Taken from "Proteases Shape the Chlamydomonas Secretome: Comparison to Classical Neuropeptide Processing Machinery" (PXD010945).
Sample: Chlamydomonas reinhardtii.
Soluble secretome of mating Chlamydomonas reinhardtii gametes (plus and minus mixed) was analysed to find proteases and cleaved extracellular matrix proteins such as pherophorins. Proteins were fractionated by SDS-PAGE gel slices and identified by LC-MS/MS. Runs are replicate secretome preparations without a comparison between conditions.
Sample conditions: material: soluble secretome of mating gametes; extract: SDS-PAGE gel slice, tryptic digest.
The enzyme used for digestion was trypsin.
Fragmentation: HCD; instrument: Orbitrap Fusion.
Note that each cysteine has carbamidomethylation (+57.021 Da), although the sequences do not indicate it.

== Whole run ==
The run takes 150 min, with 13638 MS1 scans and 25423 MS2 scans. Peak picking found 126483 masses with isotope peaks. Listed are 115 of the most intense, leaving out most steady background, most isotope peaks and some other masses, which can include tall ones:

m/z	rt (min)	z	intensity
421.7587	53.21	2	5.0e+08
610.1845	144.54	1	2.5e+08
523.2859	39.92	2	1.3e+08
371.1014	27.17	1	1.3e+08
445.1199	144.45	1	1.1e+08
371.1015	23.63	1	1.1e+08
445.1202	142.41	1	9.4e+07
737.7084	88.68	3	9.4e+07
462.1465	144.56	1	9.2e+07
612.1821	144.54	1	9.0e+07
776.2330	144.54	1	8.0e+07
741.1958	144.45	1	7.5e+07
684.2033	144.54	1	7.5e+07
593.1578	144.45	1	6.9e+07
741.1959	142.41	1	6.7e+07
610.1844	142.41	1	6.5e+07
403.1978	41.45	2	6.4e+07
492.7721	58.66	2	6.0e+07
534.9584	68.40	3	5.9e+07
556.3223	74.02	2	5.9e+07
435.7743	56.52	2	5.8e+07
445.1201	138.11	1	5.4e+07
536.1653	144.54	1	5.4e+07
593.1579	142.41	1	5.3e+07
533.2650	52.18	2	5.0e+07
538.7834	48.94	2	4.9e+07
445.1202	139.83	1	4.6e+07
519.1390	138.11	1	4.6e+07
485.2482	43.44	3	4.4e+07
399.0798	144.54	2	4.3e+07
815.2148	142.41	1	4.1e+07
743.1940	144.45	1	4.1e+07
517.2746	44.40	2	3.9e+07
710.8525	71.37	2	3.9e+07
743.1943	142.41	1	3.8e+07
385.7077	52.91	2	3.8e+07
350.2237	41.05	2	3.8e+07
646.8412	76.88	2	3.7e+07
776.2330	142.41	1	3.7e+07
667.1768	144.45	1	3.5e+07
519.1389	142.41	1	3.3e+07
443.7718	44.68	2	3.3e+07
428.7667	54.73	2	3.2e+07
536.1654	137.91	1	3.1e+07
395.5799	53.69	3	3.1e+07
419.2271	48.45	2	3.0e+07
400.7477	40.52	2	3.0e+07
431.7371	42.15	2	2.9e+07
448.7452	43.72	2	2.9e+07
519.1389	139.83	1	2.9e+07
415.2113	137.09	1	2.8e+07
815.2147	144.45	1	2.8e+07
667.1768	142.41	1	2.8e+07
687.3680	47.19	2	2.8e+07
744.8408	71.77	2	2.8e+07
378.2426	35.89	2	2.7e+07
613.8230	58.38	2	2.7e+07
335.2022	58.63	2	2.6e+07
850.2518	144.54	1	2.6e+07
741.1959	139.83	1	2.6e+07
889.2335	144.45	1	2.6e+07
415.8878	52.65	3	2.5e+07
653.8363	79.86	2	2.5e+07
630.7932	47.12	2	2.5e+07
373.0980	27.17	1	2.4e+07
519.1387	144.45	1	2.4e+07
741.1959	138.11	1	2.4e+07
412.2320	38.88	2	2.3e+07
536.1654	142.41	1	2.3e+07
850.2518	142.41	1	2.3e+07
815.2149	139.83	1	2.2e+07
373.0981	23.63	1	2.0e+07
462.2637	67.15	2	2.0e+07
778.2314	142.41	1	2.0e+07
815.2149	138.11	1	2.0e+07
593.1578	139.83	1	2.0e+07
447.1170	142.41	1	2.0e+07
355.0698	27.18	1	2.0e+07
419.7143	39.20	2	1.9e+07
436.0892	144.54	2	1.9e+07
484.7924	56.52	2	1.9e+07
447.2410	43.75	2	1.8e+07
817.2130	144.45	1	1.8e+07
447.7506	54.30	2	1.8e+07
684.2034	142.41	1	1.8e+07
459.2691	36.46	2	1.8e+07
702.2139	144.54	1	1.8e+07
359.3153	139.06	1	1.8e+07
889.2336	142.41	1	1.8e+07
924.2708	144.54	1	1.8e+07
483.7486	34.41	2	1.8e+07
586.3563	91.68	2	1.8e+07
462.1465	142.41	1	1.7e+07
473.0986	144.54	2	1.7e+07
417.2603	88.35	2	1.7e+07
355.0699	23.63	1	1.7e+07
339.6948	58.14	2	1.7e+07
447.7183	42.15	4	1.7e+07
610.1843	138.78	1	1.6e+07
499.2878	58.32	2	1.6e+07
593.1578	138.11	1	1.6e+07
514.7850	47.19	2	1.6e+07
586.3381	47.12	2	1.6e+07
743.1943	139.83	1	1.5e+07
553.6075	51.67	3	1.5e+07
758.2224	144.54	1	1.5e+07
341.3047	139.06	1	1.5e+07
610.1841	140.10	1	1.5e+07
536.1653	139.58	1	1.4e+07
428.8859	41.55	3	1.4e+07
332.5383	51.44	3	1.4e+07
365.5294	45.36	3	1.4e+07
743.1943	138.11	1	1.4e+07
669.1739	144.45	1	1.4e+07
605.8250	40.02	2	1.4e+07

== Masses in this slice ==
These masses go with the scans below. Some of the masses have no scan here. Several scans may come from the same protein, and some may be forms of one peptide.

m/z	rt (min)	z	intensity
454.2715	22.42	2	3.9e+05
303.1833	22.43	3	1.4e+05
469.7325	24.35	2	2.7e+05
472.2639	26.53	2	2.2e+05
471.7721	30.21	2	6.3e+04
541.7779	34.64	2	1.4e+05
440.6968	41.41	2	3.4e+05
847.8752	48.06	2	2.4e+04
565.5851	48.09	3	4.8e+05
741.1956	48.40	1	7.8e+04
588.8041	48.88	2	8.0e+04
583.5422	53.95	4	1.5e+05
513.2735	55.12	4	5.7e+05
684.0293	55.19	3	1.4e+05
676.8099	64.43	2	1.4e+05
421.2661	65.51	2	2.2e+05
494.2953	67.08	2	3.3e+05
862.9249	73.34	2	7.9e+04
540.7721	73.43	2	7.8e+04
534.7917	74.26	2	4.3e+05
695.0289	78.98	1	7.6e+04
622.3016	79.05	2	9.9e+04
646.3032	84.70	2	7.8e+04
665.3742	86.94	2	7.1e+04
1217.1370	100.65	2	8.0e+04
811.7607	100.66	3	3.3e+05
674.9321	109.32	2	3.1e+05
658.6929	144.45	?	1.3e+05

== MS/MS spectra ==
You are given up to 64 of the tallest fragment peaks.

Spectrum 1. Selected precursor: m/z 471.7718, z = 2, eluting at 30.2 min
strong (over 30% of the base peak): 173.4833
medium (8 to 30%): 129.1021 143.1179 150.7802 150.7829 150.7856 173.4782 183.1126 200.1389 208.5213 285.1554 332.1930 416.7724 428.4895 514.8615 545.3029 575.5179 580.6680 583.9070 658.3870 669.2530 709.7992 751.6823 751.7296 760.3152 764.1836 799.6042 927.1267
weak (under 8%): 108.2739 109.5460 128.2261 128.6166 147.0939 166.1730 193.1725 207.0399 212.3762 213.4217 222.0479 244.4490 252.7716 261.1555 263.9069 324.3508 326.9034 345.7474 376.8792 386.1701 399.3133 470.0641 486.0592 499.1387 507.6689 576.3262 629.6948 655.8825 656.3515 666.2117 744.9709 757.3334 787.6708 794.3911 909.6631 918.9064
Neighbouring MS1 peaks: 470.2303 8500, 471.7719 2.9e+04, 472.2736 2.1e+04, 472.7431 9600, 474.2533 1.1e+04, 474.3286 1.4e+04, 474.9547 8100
What it could be:
1) VANIAAAANK: 90%
Ion assignments: 129.1021 (y1-H2O), 143.1179 (a2), 261.1555 (y2), 285.1554 (b3), 332.1930 (y3), 545.3029 (y6), 658.3870 (y7)

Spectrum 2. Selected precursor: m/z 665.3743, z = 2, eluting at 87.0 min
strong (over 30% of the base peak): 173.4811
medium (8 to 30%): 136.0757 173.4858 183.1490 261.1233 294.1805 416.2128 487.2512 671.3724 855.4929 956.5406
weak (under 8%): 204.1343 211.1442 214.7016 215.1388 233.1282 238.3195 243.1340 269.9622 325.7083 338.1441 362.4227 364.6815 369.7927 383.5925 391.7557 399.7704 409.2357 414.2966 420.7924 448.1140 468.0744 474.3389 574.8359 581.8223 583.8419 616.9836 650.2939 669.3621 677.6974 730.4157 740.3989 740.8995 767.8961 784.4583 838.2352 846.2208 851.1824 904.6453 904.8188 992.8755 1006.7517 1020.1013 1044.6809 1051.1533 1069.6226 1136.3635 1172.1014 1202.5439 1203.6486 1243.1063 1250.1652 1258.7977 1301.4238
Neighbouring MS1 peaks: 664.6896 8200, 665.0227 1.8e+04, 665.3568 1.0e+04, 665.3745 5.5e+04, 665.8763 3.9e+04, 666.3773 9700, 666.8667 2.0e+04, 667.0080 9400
What it could be:
1) YPITAIALAPDGK: 99%
Ion assignments: 136.0757 (immonium Y), 204.1343 (y2), 233.1282 (a2), 261.1233 (b2), 416.2128 (y4), 487.2512 (y5), 574.8359 (y12-H2O++), 583.8419 (y12++), 671.3724 (y7), 730.4157 (b7), 784.4583 (y8), 855.4929 (y9), 956.5406 (y10), 1069.6226 (y11)

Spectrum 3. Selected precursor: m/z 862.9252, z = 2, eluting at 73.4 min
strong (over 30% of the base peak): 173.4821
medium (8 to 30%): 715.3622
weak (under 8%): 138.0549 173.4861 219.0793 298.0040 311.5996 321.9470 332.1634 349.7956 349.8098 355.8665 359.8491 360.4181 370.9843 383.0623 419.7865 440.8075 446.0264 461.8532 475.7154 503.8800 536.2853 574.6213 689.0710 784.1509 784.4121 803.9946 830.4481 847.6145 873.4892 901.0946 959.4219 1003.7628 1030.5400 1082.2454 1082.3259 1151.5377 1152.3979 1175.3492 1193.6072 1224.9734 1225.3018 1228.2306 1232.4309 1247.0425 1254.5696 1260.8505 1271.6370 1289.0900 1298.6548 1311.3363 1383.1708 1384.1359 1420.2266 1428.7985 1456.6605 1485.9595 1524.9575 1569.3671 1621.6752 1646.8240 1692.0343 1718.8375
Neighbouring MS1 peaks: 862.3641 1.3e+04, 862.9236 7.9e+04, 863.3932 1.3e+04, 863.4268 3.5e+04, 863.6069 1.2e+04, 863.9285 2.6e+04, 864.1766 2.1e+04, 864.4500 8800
What it could be:
1) AM(ox)LAEYTTIPEENVK: 90%
Ion assignments: 219.0793 (b2), 332.1634 (b3), 715.3622 (y6), 1030.5400 (y9), 1193.6072 (y10)

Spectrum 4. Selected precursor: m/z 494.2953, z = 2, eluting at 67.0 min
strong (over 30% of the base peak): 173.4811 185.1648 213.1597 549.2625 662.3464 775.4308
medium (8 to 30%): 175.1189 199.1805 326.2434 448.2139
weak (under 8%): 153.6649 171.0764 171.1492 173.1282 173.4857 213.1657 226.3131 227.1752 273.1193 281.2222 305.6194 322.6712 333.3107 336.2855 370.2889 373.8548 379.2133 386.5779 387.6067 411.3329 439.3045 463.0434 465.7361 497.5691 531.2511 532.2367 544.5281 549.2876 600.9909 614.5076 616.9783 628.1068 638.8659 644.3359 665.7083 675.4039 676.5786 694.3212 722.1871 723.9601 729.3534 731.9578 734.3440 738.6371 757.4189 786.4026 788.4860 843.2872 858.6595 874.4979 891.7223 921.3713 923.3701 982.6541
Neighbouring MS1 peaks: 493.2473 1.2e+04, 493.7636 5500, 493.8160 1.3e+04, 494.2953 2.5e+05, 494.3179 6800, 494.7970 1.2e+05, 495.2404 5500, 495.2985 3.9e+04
What it could be:
1) LVLLTSADR: 99%
Ion assignments: 175.1189 (y1), 185.1648 (a2), 199.1805 (int. LL-CO), 213.1597 (b2), 227.1752 (int. LL), 273.1193 (y2-NH3), 322.6712 (y6-H2O++), 326.2434 (b3), 379.2133 (y7-H2O++), 448.2139 (y4), 531.2511 (y5-H2O), 532.2367 (y5-NH3), 549.2625 (y5), 644.3359 (y6-H2O), 662.3464 (y6), 757.4189 (y7-H2O), 775.4308 (y7), 874.4979 (y8)

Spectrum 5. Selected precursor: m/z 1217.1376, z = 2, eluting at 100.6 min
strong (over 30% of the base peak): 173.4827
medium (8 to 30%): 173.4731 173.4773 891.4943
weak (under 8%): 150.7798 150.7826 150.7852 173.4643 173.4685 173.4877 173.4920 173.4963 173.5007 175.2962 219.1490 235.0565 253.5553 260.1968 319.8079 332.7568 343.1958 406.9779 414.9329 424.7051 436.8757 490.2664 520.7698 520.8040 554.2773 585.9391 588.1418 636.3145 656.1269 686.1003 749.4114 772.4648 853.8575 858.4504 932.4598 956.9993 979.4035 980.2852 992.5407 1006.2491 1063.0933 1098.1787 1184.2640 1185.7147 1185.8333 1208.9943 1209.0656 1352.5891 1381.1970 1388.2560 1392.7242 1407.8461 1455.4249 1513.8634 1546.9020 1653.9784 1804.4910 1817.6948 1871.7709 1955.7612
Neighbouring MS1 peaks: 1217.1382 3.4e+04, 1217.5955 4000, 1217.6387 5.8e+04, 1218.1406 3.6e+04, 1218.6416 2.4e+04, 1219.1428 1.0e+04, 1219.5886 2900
What it could be:
1) TAAVFVEPVQGEGGVTPSTQAFLK: 90%
Ion assignments: 260.1968 (y2), 343.1958 (b4), 490.2664 (b5), 858.4504 (y17++), 891.4943 (y8), 992.5407 (y9)

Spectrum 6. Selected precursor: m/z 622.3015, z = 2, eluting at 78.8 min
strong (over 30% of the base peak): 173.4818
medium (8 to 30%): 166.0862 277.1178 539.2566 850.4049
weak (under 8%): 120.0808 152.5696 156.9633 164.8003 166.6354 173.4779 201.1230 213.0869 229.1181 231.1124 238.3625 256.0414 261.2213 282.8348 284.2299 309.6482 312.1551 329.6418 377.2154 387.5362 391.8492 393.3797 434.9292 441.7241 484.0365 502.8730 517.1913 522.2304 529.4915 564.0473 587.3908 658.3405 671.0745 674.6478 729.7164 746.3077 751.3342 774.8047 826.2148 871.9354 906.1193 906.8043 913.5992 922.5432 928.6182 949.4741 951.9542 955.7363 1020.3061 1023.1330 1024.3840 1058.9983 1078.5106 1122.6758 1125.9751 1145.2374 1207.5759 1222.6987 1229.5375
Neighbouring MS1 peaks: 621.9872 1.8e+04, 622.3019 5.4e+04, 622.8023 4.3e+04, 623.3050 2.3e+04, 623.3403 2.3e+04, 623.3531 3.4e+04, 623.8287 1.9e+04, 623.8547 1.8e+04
What it could be:
1) PGQQQPDVVEF: 99%
Ion assignments: 120.0808 (immonium F), 166.0862 (y1), 277.1178 (y2-H2O), 522.2304 (b5-NH3), 539.2566 (b5), 751.3342 (b7), 850.4049 (b8), 949.4741 (b9), 1078.5106 (b10)

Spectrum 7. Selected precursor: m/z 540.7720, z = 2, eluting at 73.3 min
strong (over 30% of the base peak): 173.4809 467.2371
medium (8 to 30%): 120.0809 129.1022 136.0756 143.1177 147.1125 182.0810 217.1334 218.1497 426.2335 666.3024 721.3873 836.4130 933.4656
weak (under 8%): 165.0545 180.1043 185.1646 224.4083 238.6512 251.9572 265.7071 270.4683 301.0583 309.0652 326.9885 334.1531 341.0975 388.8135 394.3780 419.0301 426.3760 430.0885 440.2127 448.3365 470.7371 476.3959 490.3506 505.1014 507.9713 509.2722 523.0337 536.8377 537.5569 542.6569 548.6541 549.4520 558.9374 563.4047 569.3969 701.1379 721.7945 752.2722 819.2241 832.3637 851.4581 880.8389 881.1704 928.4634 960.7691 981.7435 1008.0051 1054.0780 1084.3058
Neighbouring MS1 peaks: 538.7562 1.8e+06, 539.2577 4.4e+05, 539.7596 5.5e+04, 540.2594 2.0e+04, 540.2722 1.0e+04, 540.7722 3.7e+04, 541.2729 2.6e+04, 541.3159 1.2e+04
What it could be:
1) FPDENFIAK: 75%
2) FPDENFALK: 25%
Ion assignments for the first candidate: 120.0809 (immonium F), 129.1022 (y1-H2O), 147.1125 (y1), 217.1334 (a2), 218.1497 (y2), 467.2371 (y8++), 721.3873 (y6), 836.4130 (y7), 933.4656 (y8)

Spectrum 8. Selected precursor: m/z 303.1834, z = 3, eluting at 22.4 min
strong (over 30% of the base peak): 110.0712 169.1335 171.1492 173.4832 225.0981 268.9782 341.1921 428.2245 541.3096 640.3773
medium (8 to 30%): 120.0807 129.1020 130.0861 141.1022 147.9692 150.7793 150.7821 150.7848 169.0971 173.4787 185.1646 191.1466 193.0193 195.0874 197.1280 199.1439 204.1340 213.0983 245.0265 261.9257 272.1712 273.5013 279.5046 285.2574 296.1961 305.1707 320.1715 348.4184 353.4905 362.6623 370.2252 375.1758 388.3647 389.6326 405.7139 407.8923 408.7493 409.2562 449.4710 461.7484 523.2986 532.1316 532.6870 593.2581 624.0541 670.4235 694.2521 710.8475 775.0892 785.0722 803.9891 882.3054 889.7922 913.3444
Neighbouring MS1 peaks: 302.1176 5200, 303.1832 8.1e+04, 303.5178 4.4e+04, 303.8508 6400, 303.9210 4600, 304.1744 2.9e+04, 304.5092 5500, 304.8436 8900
What it could be:
1) APVVISHGK: 99%
Ion assignments: 110.0712 (immonium H), 129.1020 (y1-H2O), 130.0861 (y1-NH3), 141.1022 (a2), 169.0971 (b2), 204.1340 (y2), 279.5046 (y8+++), 296.1961 (int. PVV), 341.1921 (y3), 370.2252 (y7++), 428.2245 (y4), 523.2986 (y5-H2O), 541.3096 (y5), 640.3773 (y6)

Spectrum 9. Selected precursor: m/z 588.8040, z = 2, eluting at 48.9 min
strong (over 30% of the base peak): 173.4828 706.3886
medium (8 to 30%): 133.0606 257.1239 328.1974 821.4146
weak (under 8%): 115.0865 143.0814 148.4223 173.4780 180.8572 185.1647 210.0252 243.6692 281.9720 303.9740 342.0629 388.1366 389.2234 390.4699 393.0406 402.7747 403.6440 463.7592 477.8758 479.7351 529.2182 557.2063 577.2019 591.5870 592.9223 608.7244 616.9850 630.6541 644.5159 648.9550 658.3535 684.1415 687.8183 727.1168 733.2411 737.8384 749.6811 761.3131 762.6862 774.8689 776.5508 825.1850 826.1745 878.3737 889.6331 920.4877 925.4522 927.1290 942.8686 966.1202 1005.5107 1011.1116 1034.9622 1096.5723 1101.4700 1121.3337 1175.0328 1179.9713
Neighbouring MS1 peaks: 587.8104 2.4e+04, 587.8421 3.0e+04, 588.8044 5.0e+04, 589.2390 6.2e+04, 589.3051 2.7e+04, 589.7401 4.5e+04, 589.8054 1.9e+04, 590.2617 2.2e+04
What it could be:
1) AANVDPYTVAR: 75%
2) something unlisted: 25%
Ion assignments: 115.0865 (a2), 143.0814 (b2), 257.1239 (b3), 328.1974 (y3-NH3), 706.3886 (y6), 821.4146 (y7), 920.4877 (y8)

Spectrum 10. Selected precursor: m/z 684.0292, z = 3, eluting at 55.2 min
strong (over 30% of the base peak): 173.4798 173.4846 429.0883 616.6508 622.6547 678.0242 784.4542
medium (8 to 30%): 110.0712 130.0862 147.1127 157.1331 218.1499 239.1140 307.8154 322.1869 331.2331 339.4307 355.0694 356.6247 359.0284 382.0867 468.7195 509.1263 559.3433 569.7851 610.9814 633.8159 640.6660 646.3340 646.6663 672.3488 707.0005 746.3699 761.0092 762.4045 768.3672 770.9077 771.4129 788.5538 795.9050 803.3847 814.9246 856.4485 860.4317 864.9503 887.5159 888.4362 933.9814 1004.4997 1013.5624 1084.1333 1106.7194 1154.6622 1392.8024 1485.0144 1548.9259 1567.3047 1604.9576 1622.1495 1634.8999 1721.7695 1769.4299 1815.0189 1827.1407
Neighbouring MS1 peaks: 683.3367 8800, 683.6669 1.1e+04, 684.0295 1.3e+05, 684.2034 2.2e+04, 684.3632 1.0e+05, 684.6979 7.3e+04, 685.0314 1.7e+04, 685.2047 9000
What it could be:
1) LAHTSNLYHTQPQVELAK: 99%
Ion assignments: 110.0712 (immonium H), 130.0862 (y1-NH3), 147.1127 (y1), 157.1331 (a2), 218.1499 (y2), 322.1869 (b3), 331.2331 (y3), 559.3433 (y5), 569.7851 (b10++), 622.6547 (y16+++), 633.8159 (b11++), 646.3340 (y17+++), 646.6663 (y17+++ iso1), 678.0242 (precursor-H2O+++), 746.3699 (b13++), 770.9077 (y13++), 771.4129 (y13++ iso1), 784.4542 (y7), 795.9050 (b14++), 860.4317 (b15++), 864.9503 (y15++), 1013.5624 (y9)

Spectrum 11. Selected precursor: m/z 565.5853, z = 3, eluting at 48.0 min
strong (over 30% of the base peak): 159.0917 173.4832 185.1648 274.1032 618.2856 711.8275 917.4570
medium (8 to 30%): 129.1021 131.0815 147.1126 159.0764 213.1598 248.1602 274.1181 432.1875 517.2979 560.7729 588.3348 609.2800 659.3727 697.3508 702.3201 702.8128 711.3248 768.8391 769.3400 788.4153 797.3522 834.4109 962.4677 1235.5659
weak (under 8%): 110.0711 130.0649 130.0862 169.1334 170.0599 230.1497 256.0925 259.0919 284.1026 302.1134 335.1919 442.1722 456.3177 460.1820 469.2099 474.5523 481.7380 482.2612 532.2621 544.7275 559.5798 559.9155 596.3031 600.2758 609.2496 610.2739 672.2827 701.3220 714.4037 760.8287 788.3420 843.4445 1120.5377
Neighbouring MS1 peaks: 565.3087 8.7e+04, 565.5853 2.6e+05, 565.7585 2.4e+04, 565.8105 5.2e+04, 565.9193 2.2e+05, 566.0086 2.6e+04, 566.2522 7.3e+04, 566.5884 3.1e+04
What it could be:
1) TGDWN(deam)GTGAHTNFSTK: 99%
Ion assignments: 110.0711 (immonium H), 129.1021 (y1-H2O), 130.0862 (y1-NH3), 131.0815 (a2), 147.1126 (y1), 159.0764 (b2), 230.1497 (y2-H2O), 248.1602 (y2), 256.0925 (b3-H2O), 274.1032 (b3), 274.1181 (int. DW-CO), 302.1134 (int. DW), 335.1919 (y3), 432.1875 (a4), 442.1722 (b4-H2O), 460.1820 (b4), 474.5523 (y13+++), 481.7380 (y9++), 482.2612 (y4), 532.2621 (y10++), 559.5798 (precursor-H2O+++), 559.9155 (precursor-H2O+++ iso1), 560.7729 (y11++), 596.3031 (y5), 609.2800 (y12-H2O++), 618.2856 (y12++), 697.3508 (y6), 702.3201 (y13-H2O++), 702.8128 (y13-NH3++), 711.3248 (y13++), 711.8275 (y13++ iso1), 768.8391 (y14++), 769.3400 (y14++ iso1), 788.3420 (y15-H2O++), 797.3522 (y15++), 834.4109 (y7), 962.4677 (y9), 1120.5377 (y11), 1235.5659 (y12)

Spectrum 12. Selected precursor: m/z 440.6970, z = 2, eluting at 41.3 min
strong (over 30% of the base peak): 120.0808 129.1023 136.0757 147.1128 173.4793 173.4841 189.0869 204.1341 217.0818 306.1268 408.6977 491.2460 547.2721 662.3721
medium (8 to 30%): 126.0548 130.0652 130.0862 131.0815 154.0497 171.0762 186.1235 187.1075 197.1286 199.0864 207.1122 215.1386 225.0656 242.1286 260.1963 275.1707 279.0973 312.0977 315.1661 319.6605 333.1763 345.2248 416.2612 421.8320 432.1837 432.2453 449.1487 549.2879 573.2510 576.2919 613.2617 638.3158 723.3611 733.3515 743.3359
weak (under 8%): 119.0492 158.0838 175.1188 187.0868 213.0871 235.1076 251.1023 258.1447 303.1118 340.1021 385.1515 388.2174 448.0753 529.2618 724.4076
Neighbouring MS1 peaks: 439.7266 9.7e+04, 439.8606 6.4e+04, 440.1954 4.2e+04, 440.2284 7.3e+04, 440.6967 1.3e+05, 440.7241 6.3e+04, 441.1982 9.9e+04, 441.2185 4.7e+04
What it could be:
1) M(ox)WDVEGK: 99%
Ion assignments: 129.1023 (y1-H2O), 130.0862 (y1-NH3), 147.1128 (y1), 186.1235 (y2-H2O), 187.1075 (y2-NH3), 204.1341 (y2), 306.1268 (a2), 315.1661 (y3-H2O), 333.1763 (y3), 385.1515 (b3-CH4SO), 408.6977 (precursor-CH4SO++), 432.1837 (precursor-NH3++), 432.2453 (y4), 449.1487 (b3), 529.2618 (y5-H2O), 547.2721 (y5), 613.2617 (b5-CH4SO), 733.3515 (y6)

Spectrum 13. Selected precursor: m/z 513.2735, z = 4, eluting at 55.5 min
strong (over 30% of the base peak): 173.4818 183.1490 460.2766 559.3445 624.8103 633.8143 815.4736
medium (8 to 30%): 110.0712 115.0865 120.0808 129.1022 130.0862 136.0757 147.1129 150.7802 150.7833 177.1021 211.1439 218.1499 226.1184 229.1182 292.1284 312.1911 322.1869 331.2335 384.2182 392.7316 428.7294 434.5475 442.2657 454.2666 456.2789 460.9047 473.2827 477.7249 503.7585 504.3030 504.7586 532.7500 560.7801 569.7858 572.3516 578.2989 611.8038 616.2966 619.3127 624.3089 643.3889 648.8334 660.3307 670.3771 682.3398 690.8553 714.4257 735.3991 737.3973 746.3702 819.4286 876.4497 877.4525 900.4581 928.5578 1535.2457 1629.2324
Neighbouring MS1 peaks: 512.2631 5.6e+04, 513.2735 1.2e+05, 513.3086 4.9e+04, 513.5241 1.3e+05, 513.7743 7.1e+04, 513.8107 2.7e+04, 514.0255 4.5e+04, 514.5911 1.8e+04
Same neutral mass as scan 10, in a different charge state and at about the same time. Shared peaks include that scan's b3, b10++, b11++, b13++, y1, y2, y3 and y5.
What it could be:
1) LAHTSNLYHTQPQVELAK: 99%
Ion assignments: 110.0712 (immonium H), 129.1022 (y1-H2O), 130.0862 (y1-NH3), 136.0757 (immonium Y), 147.1129 (y1), 218.1499 (y2), 226.1184 (int. QP), 229.1182 (int. VE), 322.1869 (b3), 331.2335 (y3), 392.7316 (y7++), 442.2657 (y4-H2O), 460.2766 (y4), 559.3445 (y5), 560.7801 (b10-H2O++), 569.7858 (b10++), 624.3089 (b6), 624.8103 (b11-H2O++), 633.8143 (b11++), 648.8334 (y11-NH3++), 670.3771 (y6-NH3), 682.3398 (b12++), 737.3973 (b7), 746.3702 (b13++), 900.4581 (b8)

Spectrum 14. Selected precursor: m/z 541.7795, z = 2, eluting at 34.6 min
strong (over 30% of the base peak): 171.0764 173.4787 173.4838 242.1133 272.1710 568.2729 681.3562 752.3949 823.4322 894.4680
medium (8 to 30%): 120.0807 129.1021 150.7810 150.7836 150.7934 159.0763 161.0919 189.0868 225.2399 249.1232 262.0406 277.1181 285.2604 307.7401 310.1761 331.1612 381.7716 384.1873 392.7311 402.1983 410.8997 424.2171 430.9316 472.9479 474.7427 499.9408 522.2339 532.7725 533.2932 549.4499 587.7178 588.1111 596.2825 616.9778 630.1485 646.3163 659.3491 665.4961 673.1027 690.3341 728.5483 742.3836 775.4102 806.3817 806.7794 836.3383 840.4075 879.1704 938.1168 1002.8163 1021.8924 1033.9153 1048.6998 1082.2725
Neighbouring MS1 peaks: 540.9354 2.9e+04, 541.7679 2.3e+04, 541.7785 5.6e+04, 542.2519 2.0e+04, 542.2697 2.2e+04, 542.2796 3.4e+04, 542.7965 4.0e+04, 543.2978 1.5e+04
What it could be:
1) TSAAALGSNYK: 99%
Ion assignments: 129.1021 (y1-H2O), 159.0763 (int. SA), 161.0919 (a2), 171.0764 (b2-H2O), 189.0868 (b2), 242.1133 (b3-H2O), 310.1761 (y2), 331.1612 (b4), 384.1873 (b5-H2O), 402.1983 (b5), 424.2171 (y3), 532.7725 (precursor-H2O++), 568.2729 (y5), 681.3562 (y6), 752.3949 (y7), 823.4322 (y8), 894.4680 (y9)

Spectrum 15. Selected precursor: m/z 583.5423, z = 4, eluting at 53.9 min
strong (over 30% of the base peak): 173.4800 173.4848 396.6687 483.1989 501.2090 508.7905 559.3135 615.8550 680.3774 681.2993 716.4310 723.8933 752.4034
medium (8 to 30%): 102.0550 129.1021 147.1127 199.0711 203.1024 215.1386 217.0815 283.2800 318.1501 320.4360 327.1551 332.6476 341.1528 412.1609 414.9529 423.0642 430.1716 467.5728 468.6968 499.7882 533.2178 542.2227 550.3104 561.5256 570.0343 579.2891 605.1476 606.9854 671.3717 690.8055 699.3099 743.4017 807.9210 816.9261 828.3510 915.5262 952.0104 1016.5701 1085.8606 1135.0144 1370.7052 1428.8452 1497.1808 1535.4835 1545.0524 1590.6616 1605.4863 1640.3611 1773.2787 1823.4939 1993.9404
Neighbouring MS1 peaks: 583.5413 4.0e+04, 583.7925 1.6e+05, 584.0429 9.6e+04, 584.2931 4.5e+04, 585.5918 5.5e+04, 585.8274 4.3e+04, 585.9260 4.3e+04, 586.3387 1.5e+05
What it could be:
1) EYHAPTEGSELTTAQAEQLKK: 99%
Ion assignments: 102.0550 (a1), 129.1021 (y1-H2O), 147.1127 (y1), 199.0711 (int. SE-H2O), 203.1024 (int. TT), 215.1386 (int. LT), 217.0815 (int. SE), 341.1528 (b6-H2O++), 412.1609 (b3-H2O), 430.1716 (b3), 483.1989 (b4-H2O), 499.7882 (y9-H2O++), 501.2090 (b4), 508.7905 (y9++), 542.2227 (b10-H2O++), 550.3104 (y10-H2O++), 559.3135 (y10++), 579.2891 (precursor-NH3++++), 615.8550 (y11++), 671.3717 (y12-H2O++), 680.3774 (y12++), 681.2993 (b6-H2O), 699.3099 (b6), 716.4310 (y6), 723.8933 (y13++), 743.4017 (y14-H2O++), 752.4034 (y14++), 807.9210 (y15-H2O++), 816.9261 (y15++), 828.3510 (b7), 915.5262 (y8), 1016.5701 (y9)

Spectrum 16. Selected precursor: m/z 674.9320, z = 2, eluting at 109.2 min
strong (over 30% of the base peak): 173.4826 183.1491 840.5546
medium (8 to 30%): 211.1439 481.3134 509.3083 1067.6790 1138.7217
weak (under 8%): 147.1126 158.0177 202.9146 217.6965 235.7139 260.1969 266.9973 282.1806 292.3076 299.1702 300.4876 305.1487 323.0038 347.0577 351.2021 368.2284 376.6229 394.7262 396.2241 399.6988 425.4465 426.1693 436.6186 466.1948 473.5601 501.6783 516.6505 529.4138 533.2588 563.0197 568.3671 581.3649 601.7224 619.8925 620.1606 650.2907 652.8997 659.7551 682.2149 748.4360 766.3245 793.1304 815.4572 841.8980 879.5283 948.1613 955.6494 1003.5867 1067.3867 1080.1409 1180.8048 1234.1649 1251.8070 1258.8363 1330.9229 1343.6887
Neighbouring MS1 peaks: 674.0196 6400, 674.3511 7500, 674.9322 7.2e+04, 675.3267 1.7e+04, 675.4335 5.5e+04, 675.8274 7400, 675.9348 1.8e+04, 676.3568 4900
What it could be:
1) PLAGGLPIGTVLLK: 99%
Ion assignments: 147.1126 (y1), 183.1491 (a2), 211.1439 (b2), 260.1969 (y2), 282.1806 (b3), 299.1702 (int. LAGG), 368.2284 (a5), 396.2241 (b5), 481.3134 (a6), 509.3083 (b6), 581.3649 (int. PIGTVL), 840.5546 (y8), 1067.6790 (y11), 1138.7217 (y12), 1251.8070 (y13)

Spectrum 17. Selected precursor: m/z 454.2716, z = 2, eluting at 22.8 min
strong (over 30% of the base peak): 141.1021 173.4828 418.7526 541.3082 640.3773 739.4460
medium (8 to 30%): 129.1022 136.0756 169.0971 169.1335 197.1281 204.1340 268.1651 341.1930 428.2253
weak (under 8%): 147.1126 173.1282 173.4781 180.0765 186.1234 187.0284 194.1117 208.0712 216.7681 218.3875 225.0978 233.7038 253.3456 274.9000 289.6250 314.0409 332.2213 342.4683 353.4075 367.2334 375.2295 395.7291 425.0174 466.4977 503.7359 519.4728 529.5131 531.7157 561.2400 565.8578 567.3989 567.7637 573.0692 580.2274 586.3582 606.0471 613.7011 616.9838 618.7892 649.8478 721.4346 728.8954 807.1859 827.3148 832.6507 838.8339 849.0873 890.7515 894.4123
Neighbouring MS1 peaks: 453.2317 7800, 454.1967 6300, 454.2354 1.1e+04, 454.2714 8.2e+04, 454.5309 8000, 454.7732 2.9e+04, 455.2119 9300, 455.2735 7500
Same neutral mass as scan 8, in a different charge state and at about the same time. Shared peaks include scan 8's b2, y2, y3, y4, y5 and y6.
What it could be:
1) APVVISHGK: 99%
Ion assignments: 129.1022 (y1-H2O), 141.1021 (a2), 147.1126 (y1), 169.0971 (b2), 169.1335 (int. PV-CO), 186.1234 (y2-H2O), 197.1281 (int. PV), 204.1340 (y2), 225.0978 (int. SH), 268.1651 (b3), 341.1930 (y3), 367.2334 (b4), 418.7526 (y8++), 428.2253 (y4), 541.3082 (y5), 640.3773 (y6), 721.4346 (y7-H2O), 739.4460 (y7)

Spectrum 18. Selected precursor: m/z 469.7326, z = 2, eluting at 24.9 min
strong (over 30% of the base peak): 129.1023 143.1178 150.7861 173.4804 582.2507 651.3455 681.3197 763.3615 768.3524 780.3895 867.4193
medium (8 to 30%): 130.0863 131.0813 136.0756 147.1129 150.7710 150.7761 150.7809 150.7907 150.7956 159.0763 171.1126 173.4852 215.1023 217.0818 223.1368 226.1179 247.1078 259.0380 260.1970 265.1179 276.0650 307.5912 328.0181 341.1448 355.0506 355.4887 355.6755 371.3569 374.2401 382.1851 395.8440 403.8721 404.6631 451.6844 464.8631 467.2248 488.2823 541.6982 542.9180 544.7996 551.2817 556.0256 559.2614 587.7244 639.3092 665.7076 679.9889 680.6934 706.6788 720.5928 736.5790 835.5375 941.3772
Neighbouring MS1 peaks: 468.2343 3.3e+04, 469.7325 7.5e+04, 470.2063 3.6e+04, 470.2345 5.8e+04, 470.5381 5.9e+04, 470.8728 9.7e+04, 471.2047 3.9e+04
What it could be:
1) ASEYNNLK: 99%
Ion assignments: 129.1023 (y1-H2O), 130.0863 (y1-NH3), 131.0813 (a2), 136.0756 (immonium Y), 147.1129 (y1), 159.0763 (b2), 260.1970 (y2), 374.2401 (y3), 382.1851 (y6-NH3++), 488.2823 (y4), 651.3455 (y5), 763.3615 (y6-NH3), 780.3895 (y6), 867.4193 (y7)

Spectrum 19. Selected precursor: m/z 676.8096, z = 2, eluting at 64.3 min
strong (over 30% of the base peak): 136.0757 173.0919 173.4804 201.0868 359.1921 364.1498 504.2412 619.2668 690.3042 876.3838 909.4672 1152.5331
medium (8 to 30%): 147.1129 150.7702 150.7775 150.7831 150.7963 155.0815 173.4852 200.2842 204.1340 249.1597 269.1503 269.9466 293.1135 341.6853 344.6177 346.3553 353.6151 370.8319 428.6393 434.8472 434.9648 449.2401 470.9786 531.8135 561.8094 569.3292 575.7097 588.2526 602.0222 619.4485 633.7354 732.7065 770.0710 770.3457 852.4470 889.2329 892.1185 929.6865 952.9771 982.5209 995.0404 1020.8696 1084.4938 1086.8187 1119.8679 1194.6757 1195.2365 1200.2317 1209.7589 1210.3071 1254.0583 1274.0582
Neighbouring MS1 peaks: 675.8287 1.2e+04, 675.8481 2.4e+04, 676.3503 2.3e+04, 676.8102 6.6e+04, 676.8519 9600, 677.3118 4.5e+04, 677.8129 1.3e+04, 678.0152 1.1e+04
What it could be:
1) AEYIWADGNEGK: 99%
Ion assignments: 136.0757 (immonium Y), 147.1129 (y1), 173.0919 (a2), 201.0868 (b2), 204.1340 (y2), 293.1135 (int. EY), 364.1498 (b3), 504.2412 (y5), 619.2668 (y6), 690.3042 (y7), 876.3838 (y8), 1152.5331 (y10)

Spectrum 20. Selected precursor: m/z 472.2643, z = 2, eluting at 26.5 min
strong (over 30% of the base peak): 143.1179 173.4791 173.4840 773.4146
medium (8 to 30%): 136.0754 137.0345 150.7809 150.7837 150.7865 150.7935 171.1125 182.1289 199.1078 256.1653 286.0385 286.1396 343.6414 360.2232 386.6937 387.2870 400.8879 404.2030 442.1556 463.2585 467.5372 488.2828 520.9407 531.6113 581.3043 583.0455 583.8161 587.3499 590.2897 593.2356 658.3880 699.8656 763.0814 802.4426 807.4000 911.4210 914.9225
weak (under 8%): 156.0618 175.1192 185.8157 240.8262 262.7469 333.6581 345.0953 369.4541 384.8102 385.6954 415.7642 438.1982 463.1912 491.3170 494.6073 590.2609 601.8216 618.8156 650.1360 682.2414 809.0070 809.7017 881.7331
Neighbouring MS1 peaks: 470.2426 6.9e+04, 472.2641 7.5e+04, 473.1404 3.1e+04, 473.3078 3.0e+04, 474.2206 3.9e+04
What it could be:
1) AVDAVQGGVK: 99%
Ion assignments: 143.1179 (a2), 171.1125 (b2), 286.1396 (b3), 360.2232 (y4), 463.2585 (precursor-H2O++), 488.2828 (y5), 587.3499 (y6), 658.3880 (y7), 773.4146 (y8)

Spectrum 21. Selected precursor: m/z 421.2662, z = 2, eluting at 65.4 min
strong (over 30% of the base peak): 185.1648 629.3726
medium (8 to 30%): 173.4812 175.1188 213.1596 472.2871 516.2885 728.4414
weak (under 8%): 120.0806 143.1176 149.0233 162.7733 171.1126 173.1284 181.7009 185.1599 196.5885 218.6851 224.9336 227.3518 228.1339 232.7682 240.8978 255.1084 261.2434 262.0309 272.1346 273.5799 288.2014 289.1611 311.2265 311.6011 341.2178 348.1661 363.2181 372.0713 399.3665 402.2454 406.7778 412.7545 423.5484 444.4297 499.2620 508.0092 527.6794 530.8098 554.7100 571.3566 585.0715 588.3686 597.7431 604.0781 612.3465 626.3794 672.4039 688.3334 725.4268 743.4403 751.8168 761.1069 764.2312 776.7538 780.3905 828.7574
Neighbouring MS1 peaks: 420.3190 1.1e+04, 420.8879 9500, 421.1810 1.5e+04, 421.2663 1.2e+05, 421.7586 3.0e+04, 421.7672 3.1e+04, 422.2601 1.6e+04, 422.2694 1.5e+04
What it could be:
1) LVLNLNR: 99%
Ion assignments: 175.1188 (y1), 185.1648 (a2), 213.1596 (b2), 228.1339 (int. LN), 272.1346 (y2-NH3), 289.1611 (y2), 341.2178 (int. LNL), 402.2454 (y3), 412.7545 (precursor-NH3++), 499.2620 (y4-NH3), 516.2885 (y4), 612.3465 (y5-NH3), 629.3726 (y5), 728.4414 (y6)

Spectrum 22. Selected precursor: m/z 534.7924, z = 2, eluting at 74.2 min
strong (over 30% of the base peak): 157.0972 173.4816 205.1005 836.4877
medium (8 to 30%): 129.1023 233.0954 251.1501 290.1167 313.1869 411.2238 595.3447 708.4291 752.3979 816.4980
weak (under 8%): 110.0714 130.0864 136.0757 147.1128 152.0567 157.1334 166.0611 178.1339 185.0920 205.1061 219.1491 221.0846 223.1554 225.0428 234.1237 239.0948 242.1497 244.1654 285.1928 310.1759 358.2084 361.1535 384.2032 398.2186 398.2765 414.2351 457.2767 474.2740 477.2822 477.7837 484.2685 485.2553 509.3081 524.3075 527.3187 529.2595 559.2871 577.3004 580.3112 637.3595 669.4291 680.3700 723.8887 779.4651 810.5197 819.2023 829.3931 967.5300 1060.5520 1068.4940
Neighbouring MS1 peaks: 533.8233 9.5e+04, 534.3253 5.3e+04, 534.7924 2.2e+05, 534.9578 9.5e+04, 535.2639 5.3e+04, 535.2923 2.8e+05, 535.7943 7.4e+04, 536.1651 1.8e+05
What it could be:
1) TMGALALTYK: 99%
Ion assignments: 129.1023 (y1-H2O), 130.0864 (y1-NH3), 136.0757 (immonium Y), 147.1128 (y1), 205.1005 (a2), 233.0954 (b2), 242.1497 (int. GAL), 290.1167 (b3), 310.1759 (y2), 313.1869 (int. GALA), 361.1535 (b4), 411.2238 (y3), 484.2685 (y9++), 524.3075 (y4), 595.3447 (y5), 708.4291 (y6), 779.4651 (y7), 836.4877 (y8), 967.5300 (y9)

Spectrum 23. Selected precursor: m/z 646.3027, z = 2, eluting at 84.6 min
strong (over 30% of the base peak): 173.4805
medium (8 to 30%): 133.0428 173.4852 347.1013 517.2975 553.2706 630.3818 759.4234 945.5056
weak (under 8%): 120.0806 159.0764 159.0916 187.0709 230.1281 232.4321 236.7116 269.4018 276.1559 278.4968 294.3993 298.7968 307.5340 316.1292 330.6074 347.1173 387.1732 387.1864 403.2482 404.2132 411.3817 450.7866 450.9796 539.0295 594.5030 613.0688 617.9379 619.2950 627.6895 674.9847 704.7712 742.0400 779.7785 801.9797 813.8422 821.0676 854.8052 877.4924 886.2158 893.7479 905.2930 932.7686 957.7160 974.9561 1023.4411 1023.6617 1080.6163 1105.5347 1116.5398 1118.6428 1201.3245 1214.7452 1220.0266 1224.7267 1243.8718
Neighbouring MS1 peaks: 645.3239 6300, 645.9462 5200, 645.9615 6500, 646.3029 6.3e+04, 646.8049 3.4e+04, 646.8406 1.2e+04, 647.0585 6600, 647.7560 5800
What it could be:
1) DACWELLQEK: 99%
Ion assignments: 133.0428 (immonium C(cam)), 159.0764 (a2), 159.0916 (immonium W), 187.0709 (b2), 276.1559 (y2), 347.1013 (b3), 387.1864 (y3-NH3), 404.2132 (y3), 517.2975 (y4), 553.2706 (y8++), 630.3818 (y5), 759.4234 (y6), 945.5056 (y7), 1105.5347 (y8)

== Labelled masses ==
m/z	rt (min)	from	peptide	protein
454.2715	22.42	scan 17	APVVISHGK	ARG9
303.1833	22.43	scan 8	APVVISHGK	ARG9
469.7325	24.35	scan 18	ASEYNNLK	V-type proton ATPase subunit C (A8HYU2)
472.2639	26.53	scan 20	AVDAVQGGVK	Small-subunit processome Utp12 domain-containing protein (A0A2K3D5C1)
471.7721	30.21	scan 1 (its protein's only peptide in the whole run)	VANIAAAANK	Chloride conductance regulatory protein ICln (A0A2K3D5B6) (rests on one peptide)
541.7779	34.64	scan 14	TSAAALGSNYK	V-type proton ATPase subunit C (A8HYU2)
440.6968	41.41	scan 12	M(ox)WDVEGK	ARG9
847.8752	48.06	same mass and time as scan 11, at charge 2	TGDWN(deam)GTGAHTNFSTK	GLN2
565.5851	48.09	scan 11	TGDWN(deam)GTGAHTNFSTK	GLN2
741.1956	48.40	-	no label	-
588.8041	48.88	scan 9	AANVDPYTVAR (uncertain)	GLN2, if the peptide is right
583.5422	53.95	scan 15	EYHAPTEGSELTTAQAEQLKK	V-type proton ATPase subunit C (A8HYU2)
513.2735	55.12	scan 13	LAHTSNLYHTQPQVELAK	ARG9
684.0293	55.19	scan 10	LAHTSNLYHTQPQVELAK	ARG9
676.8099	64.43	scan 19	AEYIWADGNEGK	GLN2
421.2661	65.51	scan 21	LVLNLNR	Uncharacterized protein (A0A2K3D068)
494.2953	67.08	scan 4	LVLLTSADR	ribose-5-phosphate isomerase (A8I668)
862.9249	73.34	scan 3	AM(ox)LAEYTTIPEENVK	AAA+ ATPase domain-containing protein (A8J6C7)
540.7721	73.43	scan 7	FPDENFIAK (uncertain)	Peptidyl-prolyl cis-trans isomerase (A8IVQ7), if the peptide is right
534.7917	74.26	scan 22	TMGALALTYK	ARG9
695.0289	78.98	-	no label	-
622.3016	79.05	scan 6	PGQQQPDVVEF	ribose-5-phosphate isomerase (A8I668)
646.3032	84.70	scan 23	DACWELLQEK	V-type proton ATPase subunit C (A8HYU2)
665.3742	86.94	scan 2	YPITAIALAPDGK	Small-subunit processome Utp12 domain-containing protein (A0A2K3D5C1)
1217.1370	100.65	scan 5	TAAVFVEPVQGEGGVTPSTQAFLK	ARG9
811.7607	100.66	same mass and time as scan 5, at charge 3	TAAVFVEPVQGEGGVTPSTQAFLK	ARG9
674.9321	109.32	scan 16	PLAGGLPIGTVLLK	ARG9
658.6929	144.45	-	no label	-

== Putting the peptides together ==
- Scans 2 and 20: 2 peptides of Small-subunit processome Utp12 domain-containing protein (CHLRE_12g538500v5, A0A2K3D5C1). These scans cover residues 113-122 and 161-173 of its 724 residues.
- Scans 4 and 6: 2 peptides of ribose-5-phosphate isomerase (CHLRE_07g314600v5, A8I668). These scans cover residues 162-170 and 281-291 of its 291 residues.
- Scans 5, 8, 10, 12, 13, 16, 17 and 22: 6 peptides of acetylornithine transaminase (ARG9, A8J933). These scans cover residues 72-80, 84-90, 122-139, 201-210, 244-267 and 313-326 of its 460 residues.
- Scans 11 and 19: 2 peptides of Glutamine synthetase, chloroplastic (GLN2, Q42689). These scans cover residues 37-48 and 266-281 of its 380 residues. Scan 9 may belong here too.
- Scans 14, 15, 18 and 23: 4 peptides of V-type proton ATPase subunit C (CHLRE_06g250250v5, A8HYU2). These scans cover residues 16-36, 136-143 and 245-265 of its 373 residues.